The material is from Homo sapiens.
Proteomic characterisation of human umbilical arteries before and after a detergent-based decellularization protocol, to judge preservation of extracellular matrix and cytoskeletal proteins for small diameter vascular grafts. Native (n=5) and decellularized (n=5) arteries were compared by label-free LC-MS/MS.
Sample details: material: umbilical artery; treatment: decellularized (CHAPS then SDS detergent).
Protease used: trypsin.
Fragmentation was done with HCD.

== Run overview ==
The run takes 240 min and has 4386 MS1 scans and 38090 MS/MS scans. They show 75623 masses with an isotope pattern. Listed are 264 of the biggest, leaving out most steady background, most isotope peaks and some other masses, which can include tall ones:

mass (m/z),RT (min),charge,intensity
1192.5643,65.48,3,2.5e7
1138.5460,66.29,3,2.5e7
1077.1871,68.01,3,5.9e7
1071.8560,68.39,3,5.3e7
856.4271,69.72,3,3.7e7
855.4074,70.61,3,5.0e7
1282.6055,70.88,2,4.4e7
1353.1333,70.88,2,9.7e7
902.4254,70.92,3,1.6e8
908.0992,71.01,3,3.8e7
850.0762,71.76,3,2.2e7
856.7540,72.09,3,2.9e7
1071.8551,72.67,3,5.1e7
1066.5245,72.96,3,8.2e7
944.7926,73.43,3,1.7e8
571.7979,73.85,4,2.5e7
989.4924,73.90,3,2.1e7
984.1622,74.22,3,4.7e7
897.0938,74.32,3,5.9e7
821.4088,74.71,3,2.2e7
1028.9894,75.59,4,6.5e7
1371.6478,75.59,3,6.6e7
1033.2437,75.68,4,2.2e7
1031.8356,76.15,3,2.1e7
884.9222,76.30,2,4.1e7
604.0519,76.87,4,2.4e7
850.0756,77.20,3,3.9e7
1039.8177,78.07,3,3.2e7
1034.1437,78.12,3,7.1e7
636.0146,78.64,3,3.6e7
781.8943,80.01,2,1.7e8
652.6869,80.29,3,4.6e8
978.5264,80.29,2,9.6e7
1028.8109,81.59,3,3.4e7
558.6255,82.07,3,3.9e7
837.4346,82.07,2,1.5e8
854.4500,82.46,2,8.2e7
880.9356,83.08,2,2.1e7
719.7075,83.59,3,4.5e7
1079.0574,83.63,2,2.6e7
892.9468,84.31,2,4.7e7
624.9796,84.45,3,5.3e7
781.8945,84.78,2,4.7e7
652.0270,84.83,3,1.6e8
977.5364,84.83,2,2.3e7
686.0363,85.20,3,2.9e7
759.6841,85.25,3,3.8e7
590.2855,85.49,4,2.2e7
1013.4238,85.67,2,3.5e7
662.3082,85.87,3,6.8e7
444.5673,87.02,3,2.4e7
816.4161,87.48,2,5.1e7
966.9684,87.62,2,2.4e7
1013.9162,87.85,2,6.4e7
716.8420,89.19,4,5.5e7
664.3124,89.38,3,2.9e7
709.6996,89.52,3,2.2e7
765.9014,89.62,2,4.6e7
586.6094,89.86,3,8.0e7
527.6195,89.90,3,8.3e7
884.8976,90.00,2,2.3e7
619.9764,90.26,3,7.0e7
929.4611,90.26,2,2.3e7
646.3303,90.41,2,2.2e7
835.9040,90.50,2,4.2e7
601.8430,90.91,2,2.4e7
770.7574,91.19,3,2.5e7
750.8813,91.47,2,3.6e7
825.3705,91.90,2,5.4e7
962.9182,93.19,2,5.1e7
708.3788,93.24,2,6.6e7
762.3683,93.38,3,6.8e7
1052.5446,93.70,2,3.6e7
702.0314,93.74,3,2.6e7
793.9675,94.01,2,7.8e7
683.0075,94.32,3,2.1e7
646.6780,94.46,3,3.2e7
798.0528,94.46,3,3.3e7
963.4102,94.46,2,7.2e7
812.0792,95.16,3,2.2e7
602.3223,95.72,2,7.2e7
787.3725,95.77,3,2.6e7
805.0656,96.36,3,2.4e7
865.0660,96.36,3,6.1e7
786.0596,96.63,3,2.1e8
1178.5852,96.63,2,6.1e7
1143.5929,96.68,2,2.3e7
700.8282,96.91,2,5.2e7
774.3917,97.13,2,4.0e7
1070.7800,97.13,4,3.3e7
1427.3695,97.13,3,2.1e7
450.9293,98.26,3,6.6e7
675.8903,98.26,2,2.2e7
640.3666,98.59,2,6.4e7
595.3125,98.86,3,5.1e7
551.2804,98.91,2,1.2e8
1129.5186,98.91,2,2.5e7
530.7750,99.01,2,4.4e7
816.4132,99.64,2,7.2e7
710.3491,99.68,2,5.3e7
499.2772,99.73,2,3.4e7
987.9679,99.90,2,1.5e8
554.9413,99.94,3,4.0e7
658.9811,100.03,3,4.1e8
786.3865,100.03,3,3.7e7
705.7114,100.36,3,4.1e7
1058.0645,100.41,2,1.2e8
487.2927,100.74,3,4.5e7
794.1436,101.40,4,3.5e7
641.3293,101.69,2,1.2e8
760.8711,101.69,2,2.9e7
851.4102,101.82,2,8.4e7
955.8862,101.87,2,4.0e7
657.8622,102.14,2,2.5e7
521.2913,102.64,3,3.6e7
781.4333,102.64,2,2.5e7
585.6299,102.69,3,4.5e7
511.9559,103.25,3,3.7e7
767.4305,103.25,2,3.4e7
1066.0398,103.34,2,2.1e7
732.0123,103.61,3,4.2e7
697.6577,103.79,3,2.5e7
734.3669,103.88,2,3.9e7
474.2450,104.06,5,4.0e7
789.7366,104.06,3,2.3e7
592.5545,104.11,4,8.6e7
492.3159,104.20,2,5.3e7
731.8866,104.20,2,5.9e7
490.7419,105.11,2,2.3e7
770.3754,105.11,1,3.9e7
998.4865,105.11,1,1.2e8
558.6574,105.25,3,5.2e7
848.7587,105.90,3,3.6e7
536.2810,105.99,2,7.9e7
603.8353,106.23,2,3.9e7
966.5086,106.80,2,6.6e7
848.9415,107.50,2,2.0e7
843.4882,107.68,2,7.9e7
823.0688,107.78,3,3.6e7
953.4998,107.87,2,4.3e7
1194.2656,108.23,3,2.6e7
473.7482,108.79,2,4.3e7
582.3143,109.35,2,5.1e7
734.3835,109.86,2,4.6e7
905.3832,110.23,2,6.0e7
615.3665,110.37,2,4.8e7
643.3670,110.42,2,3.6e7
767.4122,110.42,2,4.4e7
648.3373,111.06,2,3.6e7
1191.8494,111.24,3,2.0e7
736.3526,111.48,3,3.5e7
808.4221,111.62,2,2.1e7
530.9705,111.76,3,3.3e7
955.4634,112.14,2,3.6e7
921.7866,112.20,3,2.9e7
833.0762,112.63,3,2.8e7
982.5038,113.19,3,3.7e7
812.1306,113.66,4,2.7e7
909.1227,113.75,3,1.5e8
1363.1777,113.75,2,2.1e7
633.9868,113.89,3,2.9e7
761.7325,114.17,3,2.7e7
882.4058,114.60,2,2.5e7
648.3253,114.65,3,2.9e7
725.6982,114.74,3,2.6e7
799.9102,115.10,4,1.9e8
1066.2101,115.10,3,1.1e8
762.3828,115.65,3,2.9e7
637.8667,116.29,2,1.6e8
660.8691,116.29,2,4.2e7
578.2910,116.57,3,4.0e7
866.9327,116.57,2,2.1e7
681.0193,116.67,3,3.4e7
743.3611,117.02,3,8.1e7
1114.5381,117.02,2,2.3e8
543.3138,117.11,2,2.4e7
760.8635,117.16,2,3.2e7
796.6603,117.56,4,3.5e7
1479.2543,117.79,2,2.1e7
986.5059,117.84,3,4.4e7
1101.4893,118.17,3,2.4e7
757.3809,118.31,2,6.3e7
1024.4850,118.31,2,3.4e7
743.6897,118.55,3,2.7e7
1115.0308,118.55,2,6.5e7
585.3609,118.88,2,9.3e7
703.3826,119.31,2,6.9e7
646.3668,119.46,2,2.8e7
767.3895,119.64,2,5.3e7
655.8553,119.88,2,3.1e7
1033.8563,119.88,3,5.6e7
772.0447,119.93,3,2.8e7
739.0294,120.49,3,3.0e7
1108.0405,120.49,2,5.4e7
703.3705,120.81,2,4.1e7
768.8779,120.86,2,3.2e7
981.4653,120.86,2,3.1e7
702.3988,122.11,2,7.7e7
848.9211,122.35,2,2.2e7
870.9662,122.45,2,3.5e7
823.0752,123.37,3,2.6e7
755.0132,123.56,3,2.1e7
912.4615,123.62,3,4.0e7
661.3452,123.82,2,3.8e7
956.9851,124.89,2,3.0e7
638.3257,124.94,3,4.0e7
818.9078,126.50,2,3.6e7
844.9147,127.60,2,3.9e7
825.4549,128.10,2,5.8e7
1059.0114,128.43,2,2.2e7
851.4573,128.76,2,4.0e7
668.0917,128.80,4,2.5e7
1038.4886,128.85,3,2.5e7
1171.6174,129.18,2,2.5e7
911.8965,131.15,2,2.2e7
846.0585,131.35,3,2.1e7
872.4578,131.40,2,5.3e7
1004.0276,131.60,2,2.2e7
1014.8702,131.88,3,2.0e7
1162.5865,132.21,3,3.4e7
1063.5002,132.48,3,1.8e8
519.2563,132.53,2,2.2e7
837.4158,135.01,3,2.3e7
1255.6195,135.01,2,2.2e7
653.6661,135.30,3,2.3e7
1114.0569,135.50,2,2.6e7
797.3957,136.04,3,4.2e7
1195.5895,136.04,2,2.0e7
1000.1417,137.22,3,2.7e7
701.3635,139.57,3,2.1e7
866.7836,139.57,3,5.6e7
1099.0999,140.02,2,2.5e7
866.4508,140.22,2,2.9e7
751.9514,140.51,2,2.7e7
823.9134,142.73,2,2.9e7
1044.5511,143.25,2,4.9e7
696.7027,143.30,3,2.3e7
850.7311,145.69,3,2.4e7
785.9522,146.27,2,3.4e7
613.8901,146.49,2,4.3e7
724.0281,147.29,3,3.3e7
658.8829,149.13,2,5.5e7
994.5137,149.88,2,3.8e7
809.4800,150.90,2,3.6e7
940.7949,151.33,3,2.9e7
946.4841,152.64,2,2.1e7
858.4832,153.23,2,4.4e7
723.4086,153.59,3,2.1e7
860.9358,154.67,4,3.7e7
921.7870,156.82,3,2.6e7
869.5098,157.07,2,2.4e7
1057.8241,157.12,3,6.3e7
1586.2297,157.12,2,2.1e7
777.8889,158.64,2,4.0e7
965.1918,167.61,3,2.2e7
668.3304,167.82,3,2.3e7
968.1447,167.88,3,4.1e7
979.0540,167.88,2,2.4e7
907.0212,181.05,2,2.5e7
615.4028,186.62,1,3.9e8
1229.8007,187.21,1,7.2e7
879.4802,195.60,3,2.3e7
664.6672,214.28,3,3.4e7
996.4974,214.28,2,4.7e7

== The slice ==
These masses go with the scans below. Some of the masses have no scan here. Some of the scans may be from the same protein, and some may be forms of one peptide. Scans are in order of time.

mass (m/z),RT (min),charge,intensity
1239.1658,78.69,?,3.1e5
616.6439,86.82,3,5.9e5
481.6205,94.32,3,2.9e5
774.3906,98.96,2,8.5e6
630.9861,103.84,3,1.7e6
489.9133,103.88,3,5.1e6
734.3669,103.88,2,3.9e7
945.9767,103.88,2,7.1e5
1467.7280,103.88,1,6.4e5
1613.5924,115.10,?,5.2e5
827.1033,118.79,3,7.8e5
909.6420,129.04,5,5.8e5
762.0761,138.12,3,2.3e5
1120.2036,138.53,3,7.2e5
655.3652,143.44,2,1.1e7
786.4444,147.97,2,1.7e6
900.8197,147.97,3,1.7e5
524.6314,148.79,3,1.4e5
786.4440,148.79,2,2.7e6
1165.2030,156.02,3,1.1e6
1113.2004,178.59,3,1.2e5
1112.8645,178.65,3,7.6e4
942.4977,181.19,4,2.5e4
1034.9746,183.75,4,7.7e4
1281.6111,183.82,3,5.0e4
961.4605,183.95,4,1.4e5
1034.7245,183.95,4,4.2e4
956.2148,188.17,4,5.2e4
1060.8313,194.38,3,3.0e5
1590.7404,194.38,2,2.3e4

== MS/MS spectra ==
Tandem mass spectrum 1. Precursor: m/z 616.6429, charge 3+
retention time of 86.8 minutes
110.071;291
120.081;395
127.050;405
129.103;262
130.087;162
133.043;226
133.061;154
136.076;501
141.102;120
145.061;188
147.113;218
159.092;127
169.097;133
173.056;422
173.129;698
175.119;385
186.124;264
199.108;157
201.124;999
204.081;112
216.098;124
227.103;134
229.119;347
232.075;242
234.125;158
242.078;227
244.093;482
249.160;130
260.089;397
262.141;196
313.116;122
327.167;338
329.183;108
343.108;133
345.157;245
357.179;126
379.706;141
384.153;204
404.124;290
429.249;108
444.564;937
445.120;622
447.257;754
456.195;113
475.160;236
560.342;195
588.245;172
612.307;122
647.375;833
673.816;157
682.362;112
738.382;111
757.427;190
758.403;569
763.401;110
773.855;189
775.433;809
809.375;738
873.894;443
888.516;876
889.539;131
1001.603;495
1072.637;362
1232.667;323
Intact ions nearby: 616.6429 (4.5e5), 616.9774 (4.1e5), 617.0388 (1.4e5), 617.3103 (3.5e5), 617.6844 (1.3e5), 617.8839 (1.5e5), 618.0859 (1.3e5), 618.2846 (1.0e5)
Likeliest peptide: GDSIDQC[Carbamidomethyl]ALIQSIK[Carbamidomethyl]DK
Confidence in the match: highly likely, 90%
Matched peaks: 129.103: y1-18, 130.087: y1-17, 133.043: Imm-C(cam), 145.061: a2, 147.113: y1, 173.056: b2, 242.078: b3-18, 260.089: b3, 262.141: y2, 329.183: internal IQS, 345.157: internal C[Carbamidomethyl]AL, 357.179: internal IDQ, 379.706: y6-17^2+, 404.124: internal DQC[Carbamidomethyl], 429.249: y3-18, 447.257: y3, 475.160: internal DQC[Carbamidomethyl]A, 560.342: y4, 647.375: y5, 738.382: y12^2+, 757.427: y6-18, 758.403: y6-17, 775.433: y6, 888.516: y7, 1001.603: y8, 1072.637: y9, 1232.667: y10

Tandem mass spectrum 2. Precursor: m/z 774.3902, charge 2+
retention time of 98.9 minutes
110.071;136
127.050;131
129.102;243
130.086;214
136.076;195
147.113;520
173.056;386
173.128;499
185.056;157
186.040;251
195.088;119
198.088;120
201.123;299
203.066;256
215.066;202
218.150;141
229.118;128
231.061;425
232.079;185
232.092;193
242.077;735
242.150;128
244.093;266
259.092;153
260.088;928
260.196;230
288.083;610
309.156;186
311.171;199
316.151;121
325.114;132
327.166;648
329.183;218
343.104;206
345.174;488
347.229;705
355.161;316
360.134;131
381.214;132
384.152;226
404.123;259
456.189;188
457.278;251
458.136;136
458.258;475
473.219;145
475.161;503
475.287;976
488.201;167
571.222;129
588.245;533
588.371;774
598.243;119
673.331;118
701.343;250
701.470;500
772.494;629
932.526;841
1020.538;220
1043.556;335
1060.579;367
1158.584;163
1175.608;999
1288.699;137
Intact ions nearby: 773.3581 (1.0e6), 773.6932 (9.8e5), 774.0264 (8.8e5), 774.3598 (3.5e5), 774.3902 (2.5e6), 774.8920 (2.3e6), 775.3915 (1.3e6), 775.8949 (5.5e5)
Compared with scan 1, this peptide measures about 300.14 Da lighter. Recurring here: scan 1's b2, b3 and y1. Moved by the same mass: that scan's y4 to 260.196 (y2 here), y5 to 347.229 (y3 here), y6 to 475.287 (y4 here), y7 to 588.371 (y5 here), y9 to 772.494 (y7 here).
Likeliest peptide: GDSIDQC[Carbamidomethyl]ALIQSIK
Confidence in the match: almost certain, 99%
Matched peaks: 129.102: y1-18, 130.086: y1-17, 147.113: y1, 173.056: b2, 173.128: internal SI-28, 185.056: internal DS-18, 201.123: internal SI, 203.066: internal DS, 229.118: internal ID, 232.079: internal C[Carbamidomethyl]A, 232.092: a3, 242.077: b3-18, 242.150: internal IQ, 244.093: internal DQ, 260.088: b3, 260.196: y2, 311.171: internal IQS-18, 316.151: internal DSI, 329.183: internal IQS, 347.229: y3, 355.161: b4-18, 360.134: internal QC[Carbamidomethyl]A, 404.123: internal DQC[Carbamidomethyl], 457.278: y4-18, 458.258: y4-17, 473.219: internal QC[Carbamidomethyl]AL, 475.161: internal DQC[Carbamidomethyl]A, 475.287: y4, 488.201: b5, 588.371: y5, 598.243: b6-18, 772.494: y7, 932.526: y8, 1043.556: y9-17, 1060.579: y9, 1158.584: y10-17, 1175.608: y10, 1288.699: y11

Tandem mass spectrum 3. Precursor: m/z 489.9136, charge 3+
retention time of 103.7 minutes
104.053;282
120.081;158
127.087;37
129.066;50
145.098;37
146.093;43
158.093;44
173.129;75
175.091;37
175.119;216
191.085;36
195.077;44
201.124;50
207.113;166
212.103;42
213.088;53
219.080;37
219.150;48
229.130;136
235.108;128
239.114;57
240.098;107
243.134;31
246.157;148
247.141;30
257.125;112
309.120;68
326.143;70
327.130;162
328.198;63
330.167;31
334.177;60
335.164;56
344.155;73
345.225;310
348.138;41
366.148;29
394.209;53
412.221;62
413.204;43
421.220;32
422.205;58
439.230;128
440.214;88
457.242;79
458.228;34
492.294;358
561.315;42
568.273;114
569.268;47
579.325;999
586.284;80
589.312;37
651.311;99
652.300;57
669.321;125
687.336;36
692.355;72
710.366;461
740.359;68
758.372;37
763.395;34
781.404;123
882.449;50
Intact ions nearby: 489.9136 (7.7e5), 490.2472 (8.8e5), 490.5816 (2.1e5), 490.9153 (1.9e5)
Likeliest peptide: QQSLETAMSFVAR
Confidence in the match: almost certain, 99%
Matched peaks: 104.053: Imm-M, 120.081: Imm-F, 158.093: y1-17, 173.129: internal SL-28, 175.119: y1, 191.085: internal MS-28, 201.124: internal SL, 207.113: internal SF-28, 219.080: internal MS, 219.150: internal FV-28, 229.130: a2, 235.108: internal SF, 239.114: b2-18, 240.098: b2-17, 243.134: internal LE, 246.157: y2, 247.141: internal FV, 257.125: b2, 326.143: b3-18, 327.130: b3-17, 328.198: y3-17, 330.167: internal SLE, 334.177: internal SFV, 344.155: b3, 345.225: y3, 348.138: internal MSF-18, 366.148: internal MSF, 439.230: b4-18, 440.214: b4-17, 457.242: b4, 458.228: internal QSLE, 492.294: y4, 561.315: y5-18, 568.273: b5-18, 569.268: b5-18 isotope, 579.325: y5, 586.284: b5, 669.321: b6-18, 687.336: b6, 692.355: y6-18, 710.366: y6, 740.359: b7-18, 758.372: b7, 763.395: y7-18, 781.404: y7, 882.449: y8

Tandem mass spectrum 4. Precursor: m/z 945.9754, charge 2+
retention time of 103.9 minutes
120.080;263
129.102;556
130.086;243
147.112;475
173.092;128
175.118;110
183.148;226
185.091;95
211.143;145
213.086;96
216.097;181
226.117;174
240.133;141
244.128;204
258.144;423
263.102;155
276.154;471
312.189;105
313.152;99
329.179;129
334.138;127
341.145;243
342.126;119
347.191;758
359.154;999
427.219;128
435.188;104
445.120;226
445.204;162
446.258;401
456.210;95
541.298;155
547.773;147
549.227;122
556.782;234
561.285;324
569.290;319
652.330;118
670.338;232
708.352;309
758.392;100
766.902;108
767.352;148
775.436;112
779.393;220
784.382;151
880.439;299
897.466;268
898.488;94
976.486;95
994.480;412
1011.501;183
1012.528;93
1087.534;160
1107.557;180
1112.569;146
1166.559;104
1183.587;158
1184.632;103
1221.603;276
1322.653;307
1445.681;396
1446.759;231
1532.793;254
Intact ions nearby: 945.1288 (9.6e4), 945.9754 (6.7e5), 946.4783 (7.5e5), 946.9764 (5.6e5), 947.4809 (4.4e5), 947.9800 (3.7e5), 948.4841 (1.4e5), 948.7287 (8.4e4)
Likeliest peptide: KDDPLTNLNTAFDVAEK
Confidence in the match: almost certain, 99%
Matched peaks: 120.080: Imm-F, 129.102: y1-18, 130.086: y1-17, 147.112: y1, 173.092: internal TA, 183.148: internal PL-28, 185.091: internal DP-28, 211.143: internal PL, 213.086: internal DP, 216.097: internal TN, 226.117: b2-18, 244.128: b2, 258.144: y2-18, 263.102: internal FD, 276.154: y2, 312.189: internal PLT, 329.179: y3-18, 334.138: internal AFD, 341.145: b3-18, 342.126: b3-17, 347.191: y3, 359.154: b3, 427.219: internal DPLT, 435.188: internal TAFD, 446.258: y4, 456.210: b4, 541.298: a5, 547.773: b10-18^2+, 556.782: b10^2+, 561.285: y5, 569.290: b5, 652.330: b6-18, 670.338: b6, 708.352: y6, 758.392: y14-17^2+, 766.902: y14^2+, 767.352: b7-17, 779.393: y7, 784.382: b7, 880.439: y8, 897.466: b8, 994.480: y9, 1011.501: b9, 1107.557: y10, 1112.569: b10, 1166.559: b11-17, 1183.587: b11, 1221.603: y11, 1322.653: y12, 1445.681: b13, 1532.793: y14

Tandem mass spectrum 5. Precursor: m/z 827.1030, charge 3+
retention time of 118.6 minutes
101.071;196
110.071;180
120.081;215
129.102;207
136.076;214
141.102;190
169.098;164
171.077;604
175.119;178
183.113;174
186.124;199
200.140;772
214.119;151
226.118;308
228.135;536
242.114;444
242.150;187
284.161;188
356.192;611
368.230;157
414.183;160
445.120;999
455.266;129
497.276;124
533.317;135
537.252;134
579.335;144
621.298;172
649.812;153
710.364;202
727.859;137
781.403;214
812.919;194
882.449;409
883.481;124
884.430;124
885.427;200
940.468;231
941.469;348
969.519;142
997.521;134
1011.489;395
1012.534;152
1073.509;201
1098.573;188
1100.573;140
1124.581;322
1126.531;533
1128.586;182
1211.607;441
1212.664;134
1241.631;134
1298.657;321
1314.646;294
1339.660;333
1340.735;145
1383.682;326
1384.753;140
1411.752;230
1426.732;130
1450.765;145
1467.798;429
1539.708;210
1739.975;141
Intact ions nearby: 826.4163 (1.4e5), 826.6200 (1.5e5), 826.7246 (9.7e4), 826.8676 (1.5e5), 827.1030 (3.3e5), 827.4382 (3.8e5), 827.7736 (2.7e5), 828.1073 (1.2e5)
Relative to scan 3, this peptide measures about 1011.57 Da heavier. Recurring here: that scan's y1, y5, y6, y7 and y8.
Likeliest peptide: NLQVALTSK[Carbamidomethyl]QQSLETAMSFVAR
Confidence in the match: more likely than not, 65%
Could also be: none of these, less likely, 35%
Matched peaks: 101.071: Imm-Q, 120.081: Imm-F, 175.119: y1, 200.140: a2, 228.135: b2, 356.192: b3, 455.266: b4, 579.335: y5, 710.364: y6, 781.403: y7, 882.449: y8, 1011.489: y9, 1124.581: y10, 1211.607: y11, 1339.660: y12

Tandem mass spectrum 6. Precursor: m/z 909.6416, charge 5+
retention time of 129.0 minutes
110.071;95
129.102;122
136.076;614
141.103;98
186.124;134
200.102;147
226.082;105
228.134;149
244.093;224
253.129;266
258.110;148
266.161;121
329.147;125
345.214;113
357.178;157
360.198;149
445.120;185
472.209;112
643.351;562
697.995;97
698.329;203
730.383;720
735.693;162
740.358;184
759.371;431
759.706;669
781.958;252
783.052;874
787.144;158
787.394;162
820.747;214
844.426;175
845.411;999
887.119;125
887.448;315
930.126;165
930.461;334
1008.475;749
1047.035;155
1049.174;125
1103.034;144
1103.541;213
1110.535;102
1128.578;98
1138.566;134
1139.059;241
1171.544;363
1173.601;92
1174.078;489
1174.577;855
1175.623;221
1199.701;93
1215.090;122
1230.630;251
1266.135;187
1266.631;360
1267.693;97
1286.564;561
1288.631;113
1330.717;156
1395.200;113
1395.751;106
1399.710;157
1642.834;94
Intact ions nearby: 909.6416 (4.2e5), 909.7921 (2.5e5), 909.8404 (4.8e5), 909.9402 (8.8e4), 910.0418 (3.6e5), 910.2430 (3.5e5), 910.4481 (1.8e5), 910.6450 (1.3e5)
Likeliest peptide: KHEAFESDLAAHQDRVEQIAAIAQELNELDYYDSPSVNAR isolated at M+1
Confidence in the match: more likely than not, 80%
Could also be: none of these, less likely, 20%
Matched peaks: 110.071: Imm-H, 136.076: Imm-Y, 200.102: internal AQ, 228.134: internal LN, 244.093: internal QD, 258.110: internal EQ, 266.161: b2, 329.147: internal AQE, 357.178: internal VEQ, 360.198: y3, 472.209: internal NELD, 643.351: y6, 697.995: b18^3+, 698.329: b18^3+ isotope, 730.383: y7, 735.693: b19^3+, 759.371: b20^3+, 759.706: b20^3+ isotope, 783.052: b21^3+, 820.747: b22^3+, 844.426: b23^3+, 845.411: y8, 887.119: b24^3+, 887.448: b24^3+ isotope, 930.126: b25^3+, 930.461: b25^3+ isotope, 1008.475: y9, 1103.034: b19^2+, 1103.541: b19^2+ isotope, 1138.566: b20^2+, 1139.059: b20^2+ isotope, 1171.544: y10, 1174.078: b21^2+, 1174.577: b21^2+ isotope, 1266.135: b23^2+, 1266.631: b23^2+ isotope, 1286.564: y11

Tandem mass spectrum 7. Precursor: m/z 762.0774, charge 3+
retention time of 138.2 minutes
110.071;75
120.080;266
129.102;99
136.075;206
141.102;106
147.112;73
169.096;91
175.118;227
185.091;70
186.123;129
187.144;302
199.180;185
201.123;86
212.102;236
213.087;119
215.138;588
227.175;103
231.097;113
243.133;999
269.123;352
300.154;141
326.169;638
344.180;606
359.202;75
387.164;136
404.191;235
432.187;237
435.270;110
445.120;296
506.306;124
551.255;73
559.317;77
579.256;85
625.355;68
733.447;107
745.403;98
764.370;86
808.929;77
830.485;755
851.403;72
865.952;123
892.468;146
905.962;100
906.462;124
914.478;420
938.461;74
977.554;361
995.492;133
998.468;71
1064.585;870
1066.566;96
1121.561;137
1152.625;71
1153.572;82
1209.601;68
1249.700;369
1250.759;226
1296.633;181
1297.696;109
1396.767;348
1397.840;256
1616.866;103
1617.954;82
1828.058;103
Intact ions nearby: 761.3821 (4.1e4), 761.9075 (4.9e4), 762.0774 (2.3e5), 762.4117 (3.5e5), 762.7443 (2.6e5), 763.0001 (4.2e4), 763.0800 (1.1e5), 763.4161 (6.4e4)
Likeliest peptide: IETIPNGYFK[Carbamidomethyl]SFPNLAFIR
Confidence in the match: highly likely, 90%
Matched peaks: 120.080: Imm-F, 136.075: Imm-Y, 175.118: y1, 212.102: internal PN, 213.087: internal ET-18, 215.138: a2, 231.097: internal ET, 243.133: b2, 269.123: internal PNG, 326.169: b3-18, 344.180: b3, 432.187: internal PNGY, 435.270: y3, 506.306: y4, 579.256: internal PNGYF, 625.355: y10^2+, 764.370: internal PNGYFK[Carbamidomethyl], 808.929: y13^2+, 830.485: y7, 865.952: y14^2+, 905.962: y15-17^2+, 906.462: y15-17^2+ isotope, 914.478: y15^2+, 977.554: y8, 1064.585: y9, 1249.700: y10, 1396.767: y11, 1616.866: y13

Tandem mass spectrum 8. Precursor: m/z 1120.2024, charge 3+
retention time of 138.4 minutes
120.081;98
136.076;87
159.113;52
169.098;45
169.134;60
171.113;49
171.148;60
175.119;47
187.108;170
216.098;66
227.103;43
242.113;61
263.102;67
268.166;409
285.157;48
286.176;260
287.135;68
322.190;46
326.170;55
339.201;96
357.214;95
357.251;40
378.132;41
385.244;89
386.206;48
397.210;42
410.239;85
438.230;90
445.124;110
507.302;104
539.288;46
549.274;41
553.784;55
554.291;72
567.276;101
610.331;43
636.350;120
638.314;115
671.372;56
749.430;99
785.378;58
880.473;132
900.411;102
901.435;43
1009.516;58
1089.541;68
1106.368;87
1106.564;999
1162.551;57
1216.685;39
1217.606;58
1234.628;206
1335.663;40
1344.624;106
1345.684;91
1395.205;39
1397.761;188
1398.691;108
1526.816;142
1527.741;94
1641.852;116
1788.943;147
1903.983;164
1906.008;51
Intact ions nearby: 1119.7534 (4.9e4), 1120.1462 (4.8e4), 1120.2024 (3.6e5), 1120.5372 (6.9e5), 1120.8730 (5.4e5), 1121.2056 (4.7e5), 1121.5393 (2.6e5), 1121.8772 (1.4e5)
Likeliest peptide: VSVVANTPSGPVEAFDFDEYQPEMLEK[Carbamidomethyl]FR
Confidence in the match: about even, 40%
Could also be: none of these, about even, 60%
Matched peaks: 120.081: Imm-F, 136.076: Imm-Y, 159.113: a2, 169.098: b2-18, 171.113: internal VA, 175.119: y1, 187.108: b2, 216.098: internal NT, 227.103: internal PE, 242.113: internal PSG, 263.102: internal FD, 268.166: b3-18, 285.157: internal VAN, 286.176: b3, 287.135: internal ANT, 322.190: y2, 326.170: internal PVE, 357.214: internal SVVA, 357.251: a4, 378.132: internal DFD, 385.244: b4, 386.206: internal VANT, 397.210: internal PVEA, 438.230: internal PSGPV, 507.302: y3, 553.784: y8^2+, 554.291: y8^2+ isotope, 567.276: internal PSGPVE, 636.350: y4, 671.372: b7, 749.430: y5, 785.378: internal PEMLEK[Carbamidomethyl], 880.473: y6, 1009.516: b11, 1089.541: y8-17, 1106.564: y8, 1217.606: y9-17, 1234.628: y9, 1344.624: y22^2+

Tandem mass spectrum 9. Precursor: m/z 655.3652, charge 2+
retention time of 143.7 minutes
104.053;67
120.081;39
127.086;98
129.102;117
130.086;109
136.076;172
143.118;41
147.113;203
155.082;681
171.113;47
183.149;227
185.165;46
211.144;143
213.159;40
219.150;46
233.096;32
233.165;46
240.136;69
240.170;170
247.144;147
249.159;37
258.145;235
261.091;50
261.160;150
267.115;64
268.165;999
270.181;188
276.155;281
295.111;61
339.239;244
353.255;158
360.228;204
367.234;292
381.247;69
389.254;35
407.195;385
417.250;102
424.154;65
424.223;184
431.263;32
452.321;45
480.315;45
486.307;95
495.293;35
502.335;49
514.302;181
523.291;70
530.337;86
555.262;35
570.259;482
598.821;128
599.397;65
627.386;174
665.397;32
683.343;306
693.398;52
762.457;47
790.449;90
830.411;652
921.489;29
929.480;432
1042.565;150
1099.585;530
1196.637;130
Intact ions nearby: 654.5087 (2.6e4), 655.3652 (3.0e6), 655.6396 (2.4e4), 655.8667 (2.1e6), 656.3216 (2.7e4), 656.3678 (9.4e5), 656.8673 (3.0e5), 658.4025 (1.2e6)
Likeliest peptide: LPGLVFLYMEK
Confidence in the match: almost certain, 99%
Matched peaks: 104.053: Imm-M, 120.081: Imm-F, 127.086: internal PG-28, 129.102: y1-18, 130.086: y1-17, 136.076: Imm-Y, 143.118: internal GL-28, 147.113: y1, 155.082: internal PG, 171.113: internal GL, 183.149: a2, 185.165: internal LV-28, 211.144: b2, 213.159: internal LV, 219.150: internal VF-28, 233.096: internal ME-28, 233.165: internal FL-28, 240.170: a3, 247.144: internal VF, 258.145: y2-18, 261.091: internal ME, 261.160: internal FL, 267.115: internal YM-28, 268.165: b3, 270.181: internal GLV, 276.155: y2, 295.111: internal YM, 353.255: a4, 360.228: internal LVF, 367.234: internal PGLV, 381.247: b4, 407.195: y3, 417.250: internal GLVF, 424.154: internal YME, 424.223: internal FLY, 452.321: a5, 480.315: b5, 514.302: internal PGLVF, 523.291: internal VFLY, 555.262: internal FLYM, 570.259: y4, 598.821: y10^2+, 599.397: a6, 627.386: b6, 683.343: y5, 830.411: y6, 929.480: y7, 1042.565: y8, 1099.585: y9, 1196.637: y10

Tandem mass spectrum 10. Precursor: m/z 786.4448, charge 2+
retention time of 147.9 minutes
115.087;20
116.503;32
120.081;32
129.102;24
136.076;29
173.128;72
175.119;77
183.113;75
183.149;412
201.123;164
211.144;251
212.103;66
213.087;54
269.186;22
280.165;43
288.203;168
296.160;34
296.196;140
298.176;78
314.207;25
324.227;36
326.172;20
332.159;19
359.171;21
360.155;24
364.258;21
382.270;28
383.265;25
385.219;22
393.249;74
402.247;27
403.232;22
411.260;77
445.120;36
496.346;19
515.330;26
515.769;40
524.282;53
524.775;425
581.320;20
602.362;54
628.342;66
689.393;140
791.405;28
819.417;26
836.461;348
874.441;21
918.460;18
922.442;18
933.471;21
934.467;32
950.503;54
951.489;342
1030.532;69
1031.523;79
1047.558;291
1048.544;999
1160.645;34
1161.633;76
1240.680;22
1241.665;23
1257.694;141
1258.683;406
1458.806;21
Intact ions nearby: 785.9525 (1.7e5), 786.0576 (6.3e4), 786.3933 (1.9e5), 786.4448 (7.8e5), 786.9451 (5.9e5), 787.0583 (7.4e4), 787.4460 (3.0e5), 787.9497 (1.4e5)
Likeliest peptide: LSLNILRAAMQGER
Confidence in the match: highly likely, 90%
Matched peaks: 173.128: a2, 175.119: y1, 183.113: b2-18, 201.123: b2, 296.196: b3-18, 314.207: b3, 918.460: y8, 1031.523: y9, 1240.680: y11-18, 1241.665: y11-17, 1258.683: y11, 1458.806: y13

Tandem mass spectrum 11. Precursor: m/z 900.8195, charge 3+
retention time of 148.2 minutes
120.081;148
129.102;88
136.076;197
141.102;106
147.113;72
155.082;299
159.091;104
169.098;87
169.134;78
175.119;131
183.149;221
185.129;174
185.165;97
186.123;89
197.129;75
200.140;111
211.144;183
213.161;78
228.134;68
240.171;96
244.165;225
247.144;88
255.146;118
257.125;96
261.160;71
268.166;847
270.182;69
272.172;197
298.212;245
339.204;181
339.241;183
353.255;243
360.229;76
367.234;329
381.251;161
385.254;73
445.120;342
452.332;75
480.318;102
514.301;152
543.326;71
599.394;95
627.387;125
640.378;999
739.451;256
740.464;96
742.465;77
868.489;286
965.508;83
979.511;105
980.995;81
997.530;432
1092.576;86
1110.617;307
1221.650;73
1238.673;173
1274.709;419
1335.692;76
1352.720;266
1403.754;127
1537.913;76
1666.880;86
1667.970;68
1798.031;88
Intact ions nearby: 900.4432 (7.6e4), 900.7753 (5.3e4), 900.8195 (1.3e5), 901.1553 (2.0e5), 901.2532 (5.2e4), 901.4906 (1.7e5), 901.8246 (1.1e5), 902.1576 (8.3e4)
Compared with scan 9, the neutral mass is about 1390.72 Da heavier. The peaks in common include that scan's b2, b3, b4, b5 and b6. Shifted by that mass: that scan's y2 to 1666.880 (y14 here).
Likeliest peptide: LPGLVFLYMEK[Carbamidomethyl]NQLEEVPSALPR
Confidence in the match: more likely than not, 70%
Could also be: none of these, less likely, 30%
Matched peaks: 120.081: Imm-F, 136.076: Imm-Y, 155.082: internal PG, 169.134: internal VP-28, 175.119: y1, 183.149: a2, 185.129: internal AL, 185.165: internal LV-28, 197.129: internal VP, 211.144: b2, 213.161: internal LV, 240.171: a3, 247.144: internal VF, 255.146: y2-17, 261.160: internal FL, 268.166: b3, 270.182: internal GLV, 272.172: y2, 353.255: a4, 360.229: internal LVF, 367.234: internal PGLV, 381.251: b4, 385.254: y3, 480.318: b5, 514.301: internal PGLVF, 543.326: y5, 599.394: a6, 627.387: b6, 640.378: y6, 739.451: y7, 740.464: y7 isotope, 868.489: y8, 980.995: y16^2+, 997.530: y9, 1110.617: y10, 1221.650: y11-17, 1238.673: y11, 1335.692: y12-17, 1352.720: y12, 1666.880: y14

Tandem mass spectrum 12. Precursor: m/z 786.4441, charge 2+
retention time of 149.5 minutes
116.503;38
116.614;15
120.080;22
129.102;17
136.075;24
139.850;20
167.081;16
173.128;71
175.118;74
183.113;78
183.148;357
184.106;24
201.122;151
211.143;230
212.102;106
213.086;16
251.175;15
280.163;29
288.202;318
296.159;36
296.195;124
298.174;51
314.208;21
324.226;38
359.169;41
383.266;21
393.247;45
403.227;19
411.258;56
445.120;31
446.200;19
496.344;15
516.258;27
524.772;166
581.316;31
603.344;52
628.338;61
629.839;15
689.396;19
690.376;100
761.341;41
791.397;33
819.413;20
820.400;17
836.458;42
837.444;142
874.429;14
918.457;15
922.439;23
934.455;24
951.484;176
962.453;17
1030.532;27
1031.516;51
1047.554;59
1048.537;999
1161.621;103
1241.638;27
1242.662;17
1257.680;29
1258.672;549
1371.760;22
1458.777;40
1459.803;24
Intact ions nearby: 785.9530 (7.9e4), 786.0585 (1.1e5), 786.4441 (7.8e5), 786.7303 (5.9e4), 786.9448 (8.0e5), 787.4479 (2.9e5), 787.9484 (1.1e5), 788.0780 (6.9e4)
Same precursor as scan 10, but 2 min later. The peaks in common include that scan's b2, b3, y1, y8, y9, y11 and y13.
Likeliest peptide: LSLNILRAAMQGER
Confidence in the match: highly likely, 90%
Matched peaks: 173.128: a2, 175.118: y1, 183.113: b2-18, 201.122: b2, 296.195: b3-18, 314.208: b3, 629.839: y11^2+, 690.376: b13-18^2+, 918.457: y8, 1031.516: y9, 1241.638: y11-17, 1242.662: y11-17 isotope, 1258.672: y11, 1371.760: y12, 1458.777: y13, 1459.803: y13 isotope

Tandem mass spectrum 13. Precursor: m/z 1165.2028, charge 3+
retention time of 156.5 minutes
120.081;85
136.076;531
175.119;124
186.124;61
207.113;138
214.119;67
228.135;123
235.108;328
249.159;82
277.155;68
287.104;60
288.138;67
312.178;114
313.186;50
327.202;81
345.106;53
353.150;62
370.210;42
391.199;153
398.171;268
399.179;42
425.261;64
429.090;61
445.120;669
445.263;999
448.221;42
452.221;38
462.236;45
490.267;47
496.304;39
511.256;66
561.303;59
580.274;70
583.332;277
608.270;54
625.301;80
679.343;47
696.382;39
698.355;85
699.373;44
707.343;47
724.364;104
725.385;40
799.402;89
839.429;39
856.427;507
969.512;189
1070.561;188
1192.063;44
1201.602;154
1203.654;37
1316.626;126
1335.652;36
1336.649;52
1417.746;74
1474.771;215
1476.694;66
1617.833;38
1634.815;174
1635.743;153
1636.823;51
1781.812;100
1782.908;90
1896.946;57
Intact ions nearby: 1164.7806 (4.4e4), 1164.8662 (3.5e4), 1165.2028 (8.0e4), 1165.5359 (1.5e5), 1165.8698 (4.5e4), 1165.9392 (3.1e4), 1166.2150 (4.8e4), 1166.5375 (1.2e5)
Likeliest peptide: YAYLNVVGMVGSIDNDFC[Carbamidomethyl]GTDMTIGTDSALHR isolated at M+1
Confidence in the match: highly likely, 90%
Matched peaks: 120.081: Imm-F, 136.076: Imm-Y, 175.119: y1, 186.124: internal NV-28, 207.113: a2, 214.119: internal NV, 228.135: internal LN, 235.108: b2, 249.159: internal YL-28, 277.155: internal YL, 288.138: internal VGM, 312.178: y2, 313.186: internal NVV, 327.202: internal LNV, 345.106: internal DND, 370.210: internal NVVG, 391.199: y7-18^2+, 398.171: b3, 399.179: b3 isotope, 425.261: y3, 462.236: internal AYLN, 490.267: internal YLNV, 496.304: y4, 511.256: b4, 583.332: y5, 608.270: b5-17, 625.301: b5, 696.382: a6, 698.355: y6, 707.343: b6-17, 724.364: b6, 799.402: y7, 856.427: y8, 969.512: y9, 1070.561: y10, 1201.602: y11, 1316.626: y12, 1781.812: y16

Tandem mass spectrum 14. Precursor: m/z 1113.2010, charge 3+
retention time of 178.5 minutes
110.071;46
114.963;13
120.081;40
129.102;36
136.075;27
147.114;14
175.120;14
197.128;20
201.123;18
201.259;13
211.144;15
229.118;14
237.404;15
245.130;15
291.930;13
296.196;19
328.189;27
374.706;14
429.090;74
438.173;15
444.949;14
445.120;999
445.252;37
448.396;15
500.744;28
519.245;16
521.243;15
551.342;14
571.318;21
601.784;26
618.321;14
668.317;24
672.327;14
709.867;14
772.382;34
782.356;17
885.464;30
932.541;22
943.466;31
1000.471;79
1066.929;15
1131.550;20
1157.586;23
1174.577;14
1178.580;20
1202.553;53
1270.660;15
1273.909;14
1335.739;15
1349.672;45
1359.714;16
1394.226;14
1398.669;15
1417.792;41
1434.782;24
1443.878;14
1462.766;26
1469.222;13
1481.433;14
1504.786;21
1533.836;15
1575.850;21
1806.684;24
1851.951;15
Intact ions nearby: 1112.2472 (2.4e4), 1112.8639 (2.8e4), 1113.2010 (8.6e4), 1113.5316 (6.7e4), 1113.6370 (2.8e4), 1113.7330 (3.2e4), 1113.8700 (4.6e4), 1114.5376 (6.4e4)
Likeliest peptide: RAAGSDVDIDMAFILDSAETTTLFQFNEMK isolated at M+1
Confidence in the match: highly likely, 90%
Matched peaks: 120.081: Imm-F, 129.102: y1-18, 147.114: y1, 500.744: b10^2+, 521.243: y4, 601.784: b12^2+, 668.317: y5, 772.382: b8, 885.464: b9, 943.466: y7, 1000.471: b10, 1131.550: b11, 1157.586: y9, 1174.577: a12, 1202.553: b12, 1349.672: b13, 1359.714: y11, 1462.766: b14, 1575.850: b15

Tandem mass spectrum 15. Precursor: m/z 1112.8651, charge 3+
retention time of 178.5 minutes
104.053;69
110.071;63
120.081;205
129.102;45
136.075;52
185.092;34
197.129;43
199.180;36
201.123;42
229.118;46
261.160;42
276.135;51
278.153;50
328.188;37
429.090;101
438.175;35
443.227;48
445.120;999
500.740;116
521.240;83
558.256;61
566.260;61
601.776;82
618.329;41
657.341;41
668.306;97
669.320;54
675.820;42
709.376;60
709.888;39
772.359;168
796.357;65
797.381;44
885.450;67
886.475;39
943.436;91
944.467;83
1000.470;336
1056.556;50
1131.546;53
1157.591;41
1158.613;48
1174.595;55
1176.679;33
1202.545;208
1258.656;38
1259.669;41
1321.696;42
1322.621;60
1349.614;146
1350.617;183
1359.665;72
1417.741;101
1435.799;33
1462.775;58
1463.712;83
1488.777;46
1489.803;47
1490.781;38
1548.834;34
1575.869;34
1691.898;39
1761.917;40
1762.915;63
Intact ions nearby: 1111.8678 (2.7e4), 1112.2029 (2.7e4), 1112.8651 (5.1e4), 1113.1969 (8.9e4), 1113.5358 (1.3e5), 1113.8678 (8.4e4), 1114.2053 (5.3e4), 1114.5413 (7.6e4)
Likeliest peptide: RAAGSDVDIDMAFILDSAETTTLFQFNEMK
Confidence in the match: almost certain, 99%
Matched peaks: 104.053: Imm-M, 120.081: Imm-F, 129.102: y1-18, 201.123: internal DI-28, 229.118: internal DI, 261.160: internal FI, 276.135: internal FQ, 278.153: y2, 328.188: internal VDI, 443.227: b5, 500.740: b10^2+, 521.240: y4, 558.256: b6, 566.260: b11^2+, 601.776: b12^2+, 657.341: b7, 668.306: y5, 669.320: y5 isotope, 772.359: b8, 796.357: y6, 885.450: b9, 943.436: y7, 1000.470: b10, 1157.591: y9, 1158.613: y9 isotope, 1202.545: b12, 1349.614: b13, 1350.617: b13 isotope, 1359.665: y11

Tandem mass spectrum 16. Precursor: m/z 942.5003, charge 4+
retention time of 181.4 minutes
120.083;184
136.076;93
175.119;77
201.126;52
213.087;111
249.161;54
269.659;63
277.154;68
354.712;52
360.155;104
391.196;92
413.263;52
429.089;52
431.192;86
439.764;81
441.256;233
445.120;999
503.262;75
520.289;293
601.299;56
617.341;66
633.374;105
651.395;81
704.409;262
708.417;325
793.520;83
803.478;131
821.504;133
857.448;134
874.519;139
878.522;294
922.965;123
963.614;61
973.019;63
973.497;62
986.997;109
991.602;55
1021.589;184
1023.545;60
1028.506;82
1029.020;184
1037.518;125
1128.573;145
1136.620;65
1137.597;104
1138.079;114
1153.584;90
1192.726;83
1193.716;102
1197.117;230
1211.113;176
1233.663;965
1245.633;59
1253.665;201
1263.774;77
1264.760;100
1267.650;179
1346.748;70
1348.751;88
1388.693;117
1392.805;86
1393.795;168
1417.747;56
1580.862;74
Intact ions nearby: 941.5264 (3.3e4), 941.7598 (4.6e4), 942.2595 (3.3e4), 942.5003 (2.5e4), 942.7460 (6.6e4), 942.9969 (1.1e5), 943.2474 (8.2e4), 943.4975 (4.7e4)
Likeliest peptide: YVRTWSFFLDLASLM[Oxidation]PTDVVYVRLGPHTPTLR
Confidence in the match: about even, 60%
Could also be: none of these, about even, 40%
Matched peaks: 120.083: Imm-F, 136.076: Imm-Y, 175.119: y1, 201.126: b3-18^2+, 503.262: b4-17, 520.289: b4, 803.478: y7-18, 991.602: y9, 1388.693: b23^2+, 1392.805: y12-17

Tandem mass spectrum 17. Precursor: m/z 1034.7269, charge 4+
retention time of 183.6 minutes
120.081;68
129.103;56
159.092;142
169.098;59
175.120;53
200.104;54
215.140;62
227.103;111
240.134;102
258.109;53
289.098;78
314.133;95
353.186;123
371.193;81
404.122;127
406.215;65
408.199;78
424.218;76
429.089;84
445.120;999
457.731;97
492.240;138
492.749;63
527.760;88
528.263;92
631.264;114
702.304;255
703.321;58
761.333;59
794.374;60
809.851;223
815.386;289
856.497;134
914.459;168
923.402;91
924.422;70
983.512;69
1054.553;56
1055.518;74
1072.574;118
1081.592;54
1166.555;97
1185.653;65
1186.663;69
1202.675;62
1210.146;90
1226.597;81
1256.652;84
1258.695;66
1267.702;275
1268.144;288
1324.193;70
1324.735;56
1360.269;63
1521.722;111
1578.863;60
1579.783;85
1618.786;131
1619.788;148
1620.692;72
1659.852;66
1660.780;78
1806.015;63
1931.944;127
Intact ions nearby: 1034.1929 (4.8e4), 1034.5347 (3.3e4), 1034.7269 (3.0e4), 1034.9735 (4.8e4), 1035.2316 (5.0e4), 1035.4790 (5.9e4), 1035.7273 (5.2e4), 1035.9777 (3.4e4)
Likeliest peptide: HC[Carbamidomethyl]GYLALVSALAC[Carbamidomethyl]GADWVFLPESPPEEGWEEQMC[Carbamidomethyl]VK
Confidence in the match: highly likely, 90%
Matched peaks: 120.081: Imm-F, 129.103: y1-18, 159.092: Imm-W, 289.098: internal AC[Carbamidomethyl]G, 314.133: internal PES, 404.122: internal C[Carbamidomethyl]GAD, 406.215: y3, 408.199: b7^2+, 457.731: b8^2+, 492.240: b9-18^2+, 492.749: b9-18^2+ isotope, 527.760: b10-18^2+, 528.263: b10-18^2+ isotope, 631.264: b5, 702.304: b6, 761.333: y12^2+, 794.374: y6, 809.851: y13^2+, 815.386: b7, 914.459: b8, 923.402: y7, 1256.652: b12

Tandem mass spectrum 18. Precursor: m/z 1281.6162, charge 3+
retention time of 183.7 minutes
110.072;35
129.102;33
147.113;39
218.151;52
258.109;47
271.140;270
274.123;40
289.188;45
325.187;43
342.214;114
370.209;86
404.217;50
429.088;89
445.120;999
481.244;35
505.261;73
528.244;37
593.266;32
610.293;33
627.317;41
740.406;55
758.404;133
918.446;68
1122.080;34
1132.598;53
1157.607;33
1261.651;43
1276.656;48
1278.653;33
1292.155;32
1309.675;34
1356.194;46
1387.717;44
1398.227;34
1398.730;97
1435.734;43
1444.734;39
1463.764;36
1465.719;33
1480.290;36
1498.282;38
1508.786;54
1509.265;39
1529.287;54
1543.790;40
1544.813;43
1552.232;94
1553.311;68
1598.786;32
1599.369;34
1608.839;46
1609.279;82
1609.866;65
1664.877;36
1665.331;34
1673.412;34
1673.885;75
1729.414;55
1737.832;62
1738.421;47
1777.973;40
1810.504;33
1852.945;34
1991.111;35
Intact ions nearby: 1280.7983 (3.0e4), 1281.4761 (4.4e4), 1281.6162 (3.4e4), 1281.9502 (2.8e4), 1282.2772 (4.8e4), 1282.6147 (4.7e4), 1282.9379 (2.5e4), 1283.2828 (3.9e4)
Likeliest peptide: VGNVQELSELSEQVLETLHDAMHETLC[Carbamidomethyl]PGVTDAAK and a sodium ion in place of a proton (+21.982 Da), position not fixed by the fragments
Confidence in the match: about even, 40%
Could also be: none of these, about even, 60%
Matched peaks: 110.072: Imm-H, 129.102: a2, 147.113: y1, 218.151: y2, 258.109: internal DAA, 271.140: b3, 289.188: y3, 342.214: a4, 370.209: b4, 404.217: y4, 481.244: b5-17, 505.261: y5, 610.293: b6-17, 627.317: b6, 740.406: b7, 758.404: y8, 918.446: y9, 1122.080: b20^2+, 1132.598: y11, 1157.607: b21^2+, 1261.651: y12, 1356.194: b24^2+, 1398.730: y13, 1435.734: y26-17^2+, 1552.232: y28^2+, 1608.839: b15-17, 1609.866: b15-17 isotope

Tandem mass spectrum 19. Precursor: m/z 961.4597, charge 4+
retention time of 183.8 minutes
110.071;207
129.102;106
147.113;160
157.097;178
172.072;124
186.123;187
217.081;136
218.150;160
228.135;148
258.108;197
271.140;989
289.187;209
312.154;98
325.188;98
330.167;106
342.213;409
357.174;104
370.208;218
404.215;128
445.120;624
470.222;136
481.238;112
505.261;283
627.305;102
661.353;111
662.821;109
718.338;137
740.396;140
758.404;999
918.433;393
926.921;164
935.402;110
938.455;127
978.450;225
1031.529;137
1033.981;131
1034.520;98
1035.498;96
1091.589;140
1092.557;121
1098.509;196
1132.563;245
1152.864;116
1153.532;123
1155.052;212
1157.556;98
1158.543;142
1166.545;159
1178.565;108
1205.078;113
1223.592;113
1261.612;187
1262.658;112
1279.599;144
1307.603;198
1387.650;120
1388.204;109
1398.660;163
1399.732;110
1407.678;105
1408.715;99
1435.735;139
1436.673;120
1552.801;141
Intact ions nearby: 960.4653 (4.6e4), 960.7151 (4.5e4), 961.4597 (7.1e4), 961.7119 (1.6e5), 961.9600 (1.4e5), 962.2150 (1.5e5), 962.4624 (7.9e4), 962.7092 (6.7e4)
Likeliest peptide: VGNVQELSELSEQVLETLHDAMHETLC[Carbamidomethyl]PGVTDAAK plus a sodium ion in place of a proton (+21.982 Da), site not determined
Confidence in the match: highly likely, 90%
Matched peaks: 110.071: Imm-H, 129.102: a2, 147.113: y1, 157.097: b2, 172.072: internal GN, 217.081: internal SE, 218.150: y2, 228.135: internal VQ, 258.108: internal QE, 271.140: b3, 289.187: y3, 312.154: internal ELS-18, 330.167: internal ELS, 342.213: a4, 357.174: internal VQE, 370.208: b4, 404.215: y4, 470.222: internal PGVTD, 481.238: b5-17, 505.261: y5, 627.305: b6, 661.353: y7, 740.396: b7, 758.404: y8, 918.433: y9, 926.921: y17^2+, 978.450: b9, 1031.529: y10, 1033.981: y19^2+, 1098.509: y20^2+, 1132.563: y11, 1155.052: y21^2+, 1157.556: b21^2+, 1158.543: y31^3+, 1178.565: b11, 1261.612: y12, 1279.599: a12, 1307.603: b12, 1398.660: y13

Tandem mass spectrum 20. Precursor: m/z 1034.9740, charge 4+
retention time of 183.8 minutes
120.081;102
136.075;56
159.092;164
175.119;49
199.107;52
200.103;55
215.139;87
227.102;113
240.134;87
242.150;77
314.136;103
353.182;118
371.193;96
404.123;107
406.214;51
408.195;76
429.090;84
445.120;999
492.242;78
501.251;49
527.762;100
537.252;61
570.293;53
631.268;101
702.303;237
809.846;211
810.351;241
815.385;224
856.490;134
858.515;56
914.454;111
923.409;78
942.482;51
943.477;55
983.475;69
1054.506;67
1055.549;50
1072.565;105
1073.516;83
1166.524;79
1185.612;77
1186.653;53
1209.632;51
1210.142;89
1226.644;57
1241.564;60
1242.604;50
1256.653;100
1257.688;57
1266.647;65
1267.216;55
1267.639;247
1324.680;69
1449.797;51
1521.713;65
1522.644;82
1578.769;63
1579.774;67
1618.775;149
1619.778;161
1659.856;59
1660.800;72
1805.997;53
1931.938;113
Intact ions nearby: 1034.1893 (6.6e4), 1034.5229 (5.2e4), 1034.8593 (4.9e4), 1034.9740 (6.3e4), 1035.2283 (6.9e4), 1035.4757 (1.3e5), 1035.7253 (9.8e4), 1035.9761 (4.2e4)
Likeliest peptide: HC[Carbamidomethyl]GYLALVSALAC[Carbamidomethyl]GADWVFLPESPPEEGWEEQMC[Carbamidomethyl]VK isolated at M+1
Confidence in the match: highly likely, 90%
Matched peaks: 120.081: Imm-F, 136.075: Imm-Y, 159.092: Imm-W, 314.136: internal PES, 404.123: internal C[Carbamidomethyl]GAD, 406.214: y3, 408.195: b7^2+, 492.242: b9-18^2+, 501.251: b9^2+, 527.762: b10-18^2+, 537.252: y4, 631.268: b5, 702.303: b6, 809.846: y13^2+, 810.351: y13^2+ isotope, 815.385: b7, 914.454: b8, 923.409: y7, 983.475: b9-18, 1054.506: b10-18, 1166.524: y9, 1185.612: b11, 1256.653: b12

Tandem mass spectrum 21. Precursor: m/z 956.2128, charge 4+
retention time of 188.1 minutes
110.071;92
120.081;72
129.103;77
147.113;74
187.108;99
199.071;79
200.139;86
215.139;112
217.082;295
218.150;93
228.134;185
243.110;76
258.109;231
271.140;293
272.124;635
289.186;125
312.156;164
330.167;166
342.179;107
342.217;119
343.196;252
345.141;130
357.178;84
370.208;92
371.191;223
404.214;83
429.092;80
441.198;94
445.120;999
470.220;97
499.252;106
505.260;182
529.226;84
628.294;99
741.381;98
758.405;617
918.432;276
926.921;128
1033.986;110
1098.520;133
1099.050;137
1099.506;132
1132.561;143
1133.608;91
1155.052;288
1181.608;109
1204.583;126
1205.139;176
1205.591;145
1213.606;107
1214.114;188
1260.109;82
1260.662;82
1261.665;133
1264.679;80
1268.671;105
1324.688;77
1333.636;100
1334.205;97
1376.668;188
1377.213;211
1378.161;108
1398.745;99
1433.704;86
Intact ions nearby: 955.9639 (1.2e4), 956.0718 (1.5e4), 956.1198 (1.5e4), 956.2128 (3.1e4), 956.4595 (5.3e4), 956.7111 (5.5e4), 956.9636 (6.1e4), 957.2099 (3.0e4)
Compared with scan 19, the neutral mass is about 20.99 Da lighter. Recurring here: scan 19's y5, y8, y9, y11, y17^2+, y19^2+, y20^2+ and y21^2+.
Likeliest peptide: VGN[Deamidated]VQELSELSEQVLETLHDAMHETLC[Carbamidomethyl]PGVTDAAK
Confidence in the match: more likely than not, 70%
Could also be: VGNVQ[Deamidated]ELSELSEQVLETLHDAMHETLC[Carbamidomethyl]PGVTDAAK, less likely, 20%
Matched peaks for the leading candidate: 110.071: Imm-H, 129.103: a2, 147.113: y1, 200.139: y2-18, 218.150: y2, 258.109: internal DAA, 272.124: b3, 289.186: y3, 312.156: internal ELS-18, 330.167: internal ELS, 343.196: a4, 345.141: internal SEQ, 357.178: internal VQE, 371.191: b4, 404.214: y4, 470.220: internal PGVTD, 499.252: b5, 505.260: y5, 628.294: b6, 741.381: b7, 758.405: y8, 918.432: y9, 926.921: y17^2+, 1033.986: y19^2+, 1098.520: y20^2+, 1132.561: y11, 1155.052: y21^2+, 1204.583: y22^2+, 1260.109: y23-17^2+

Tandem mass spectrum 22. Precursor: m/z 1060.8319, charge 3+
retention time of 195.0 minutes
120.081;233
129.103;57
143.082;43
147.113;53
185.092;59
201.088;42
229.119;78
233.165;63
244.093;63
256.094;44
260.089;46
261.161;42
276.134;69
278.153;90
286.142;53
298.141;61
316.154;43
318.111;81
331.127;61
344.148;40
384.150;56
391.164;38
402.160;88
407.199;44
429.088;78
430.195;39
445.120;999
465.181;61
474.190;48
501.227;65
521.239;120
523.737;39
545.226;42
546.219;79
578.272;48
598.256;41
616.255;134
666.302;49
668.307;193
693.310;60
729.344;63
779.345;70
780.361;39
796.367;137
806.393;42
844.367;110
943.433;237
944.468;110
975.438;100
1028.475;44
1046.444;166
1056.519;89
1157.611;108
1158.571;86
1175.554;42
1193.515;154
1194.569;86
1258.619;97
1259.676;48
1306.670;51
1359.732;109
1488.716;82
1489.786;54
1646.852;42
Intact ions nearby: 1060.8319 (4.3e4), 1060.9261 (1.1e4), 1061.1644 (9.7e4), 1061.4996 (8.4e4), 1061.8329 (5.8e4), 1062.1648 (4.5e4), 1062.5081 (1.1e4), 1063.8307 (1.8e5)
Relative to scan 15, this peptide measures about 156.10 Da lighter. Recurring here: that scan's y2, y4, y5, y6 and y7. Shifted by that mass: scan 15's b6 to 402.160 (b5 here), b8 to 616.255 (b7 here), b9 to 729.344 (b8 here), b10 to 844.367 (b9 here), b12 to 1046.444 (b11 here).
Likeliest peptide: AAGSDVDIDMAFILDSAETTTLFQFNEMK
Confidence in the match: almost certain, 99%
Matched peaks: 120.081: Imm-F, 129.103: y1-18, 143.082: b2, 147.113: y1, 201.088: internal AE, 229.119: internal DI, 233.165: internal FI-28, 244.093: internal NE, 260.089: internal GSD, 261.161: internal FI, 276.134: internal FQ, 278.153: y2, 298.141: internal LDS-18, 316.154: internal LDS, 318.111: internal DMA, 331.127: internal AGSD, 344.148: internal DID, 384.150: b5-18, 391.164: internal FNE, 402.160: b5, 407.199: y3, 465.181: internal DMAF, 501.227: b6, 521.239: y4, 598.256: b7-18, 616.255: b7, 668.307: y5, 729.344: b8, 779.345: y6-17, 780.361: y13^2+, 796.367: y6, 844.367: b9, 943.433: y7, 1046.444: b11, 1056.519: y8, 1193.515: b12, 1258.619: y10, 1488.716: y12

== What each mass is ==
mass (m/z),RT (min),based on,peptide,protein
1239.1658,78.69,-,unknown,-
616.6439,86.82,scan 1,GDSIDQC[Carbamidomethyl]ALIQSIK[Carbamidomethyl]DK,COL6A3
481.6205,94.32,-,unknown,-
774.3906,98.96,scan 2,GDSIDQC[Carbamidomethyl]ALIQSIK,COL6A3
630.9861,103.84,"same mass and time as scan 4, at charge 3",KDDPLTNLNTAFDVAEK,ACTN1
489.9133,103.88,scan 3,QQSLETAMSFVAR,COL6A3
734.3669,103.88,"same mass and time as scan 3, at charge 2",QQSLETAMSFVAR,COL6A3
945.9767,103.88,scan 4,KDDPLTNLNTAFDVAEK,ACTN1
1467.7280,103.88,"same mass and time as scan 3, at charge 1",QQSLETAMSFVAR,COL6A3
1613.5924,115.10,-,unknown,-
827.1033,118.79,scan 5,NLQVALTSK[Carbamidomethyl]QQSLETAMSFVAR (uncertain),"COL6A3, if the peptide is right"
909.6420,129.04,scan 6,KHEAFESDLAAHQDRVEQIAAIAQELNELDYYDSPSVNAR isolated at M+1 (uncertain),"ACTN1, if the peptide is right"
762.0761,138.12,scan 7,IETIPNGYFK[Carbamidomethyl]SFPNLAFIR,PRELP
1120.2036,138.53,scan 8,VSVVANTPSGPVEAFDFDEYQPEMLEK[Carbamidomethyl]FR (only a guess),"COL6A3, if the peptide is right"
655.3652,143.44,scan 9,LPGLVFLYMEK,PRELP
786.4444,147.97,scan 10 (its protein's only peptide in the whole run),LSLNILRAAMQGER,OTUD7A (rests on one peptide)
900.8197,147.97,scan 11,LPGLVFLYMEK[Carbamidomethyl]NQLEEVPSALPR (uncertain),"PRELP, if the peptide is right"
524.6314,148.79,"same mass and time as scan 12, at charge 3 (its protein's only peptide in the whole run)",LSLNILRAAMQGER,OTUD7A (rests on one peptide)
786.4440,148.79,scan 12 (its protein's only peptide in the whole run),LSLNILRAAMQGER,OTUD7A (rests on one peptide)
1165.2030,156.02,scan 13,YAYLNVVGMVGSIDNDFC[Carbamidomethyl]GTDMTIGTDSALHR isolated at M+1,PFKP
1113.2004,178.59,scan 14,RAAGSDVDIDMAFILDSAETTTLFQFNEMK isolated at M+1,COL6A3
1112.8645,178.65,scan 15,RAAGSDVDIDMAFILDSAETTTLFQFNEMK,COL6A3
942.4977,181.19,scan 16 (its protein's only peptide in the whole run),YVRTWSFFLDLASLM[Oxidation]PTDVVYVRLGPHTPTLR (uncertain),"CNGA4, if the peptide is right (rests on one peptide)"
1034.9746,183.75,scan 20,HC[Carbamidomethyl]GYLALVSALAC[Carbamidomethyl]GADWVFLPESPPEEGWEEQMC[Carbamidomethyl]VK isolated at M+1,PFKP
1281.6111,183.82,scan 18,"VGNVQELSELSEQVLETLHDAMHETLC[Carbamidomethyl]PGVTDAAK and a sodium ion in place of a proton (+21.982 Da), position not fixed by the fragments (only a guess)","COL6A3, if the peptide is right"
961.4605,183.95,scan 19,"VGNVQELSELSEQVLETLHDAMHETLC[Carbamidomethyl]PGVTDAAK plus a sodium ion in place of a proton (+21.982 Da), site not determined",COL6A3
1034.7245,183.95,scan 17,HC[Carbamidomethyl]GYLALVSALAC[Carbamidomethyl]GADWVFLPESPPEEGWEEQMC[Carbamidomethyl]VK,PFKP
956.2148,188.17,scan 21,VGN[Deamidated]VQELSELSEQVLETLHDAMHETLC[Carbamidomethyl]PGVTDAAK (site uncertain),COL6A3
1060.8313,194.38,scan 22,AAGSDVDIDMAFILDSAETTTLFQFNEMK,COL6A3
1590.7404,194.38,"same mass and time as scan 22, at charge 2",AAGSDVDIDMAFILDSAETTTLFQFNEMK,COL6A3

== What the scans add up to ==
- Scans 1, 2, 3, 14, 15, 19, 21 and 22: 6 peptides of Collagen alpha-3(VI) chain (COL6A3, P12111). These scans cover residues 1799-1833, 2371-2386, 2484-2496 and 2610-2639 of its 3177 residues. Scans 5, 8 and 18 may belong here too.
- Scans 7 and 9: 2 peptides of Prolargin (PRELP, P51888). These scans cover residues 149-159 and 254-272 of its 382 residues. Scan 11 may belong here too.
- Scans 13, 17 and 20: 2 peptides of ATP-dependent 6-phosphofructokinase, platelet type (PFKP, Q01813). These scans cover residues 162-193 and 220-255 of its 784 residues.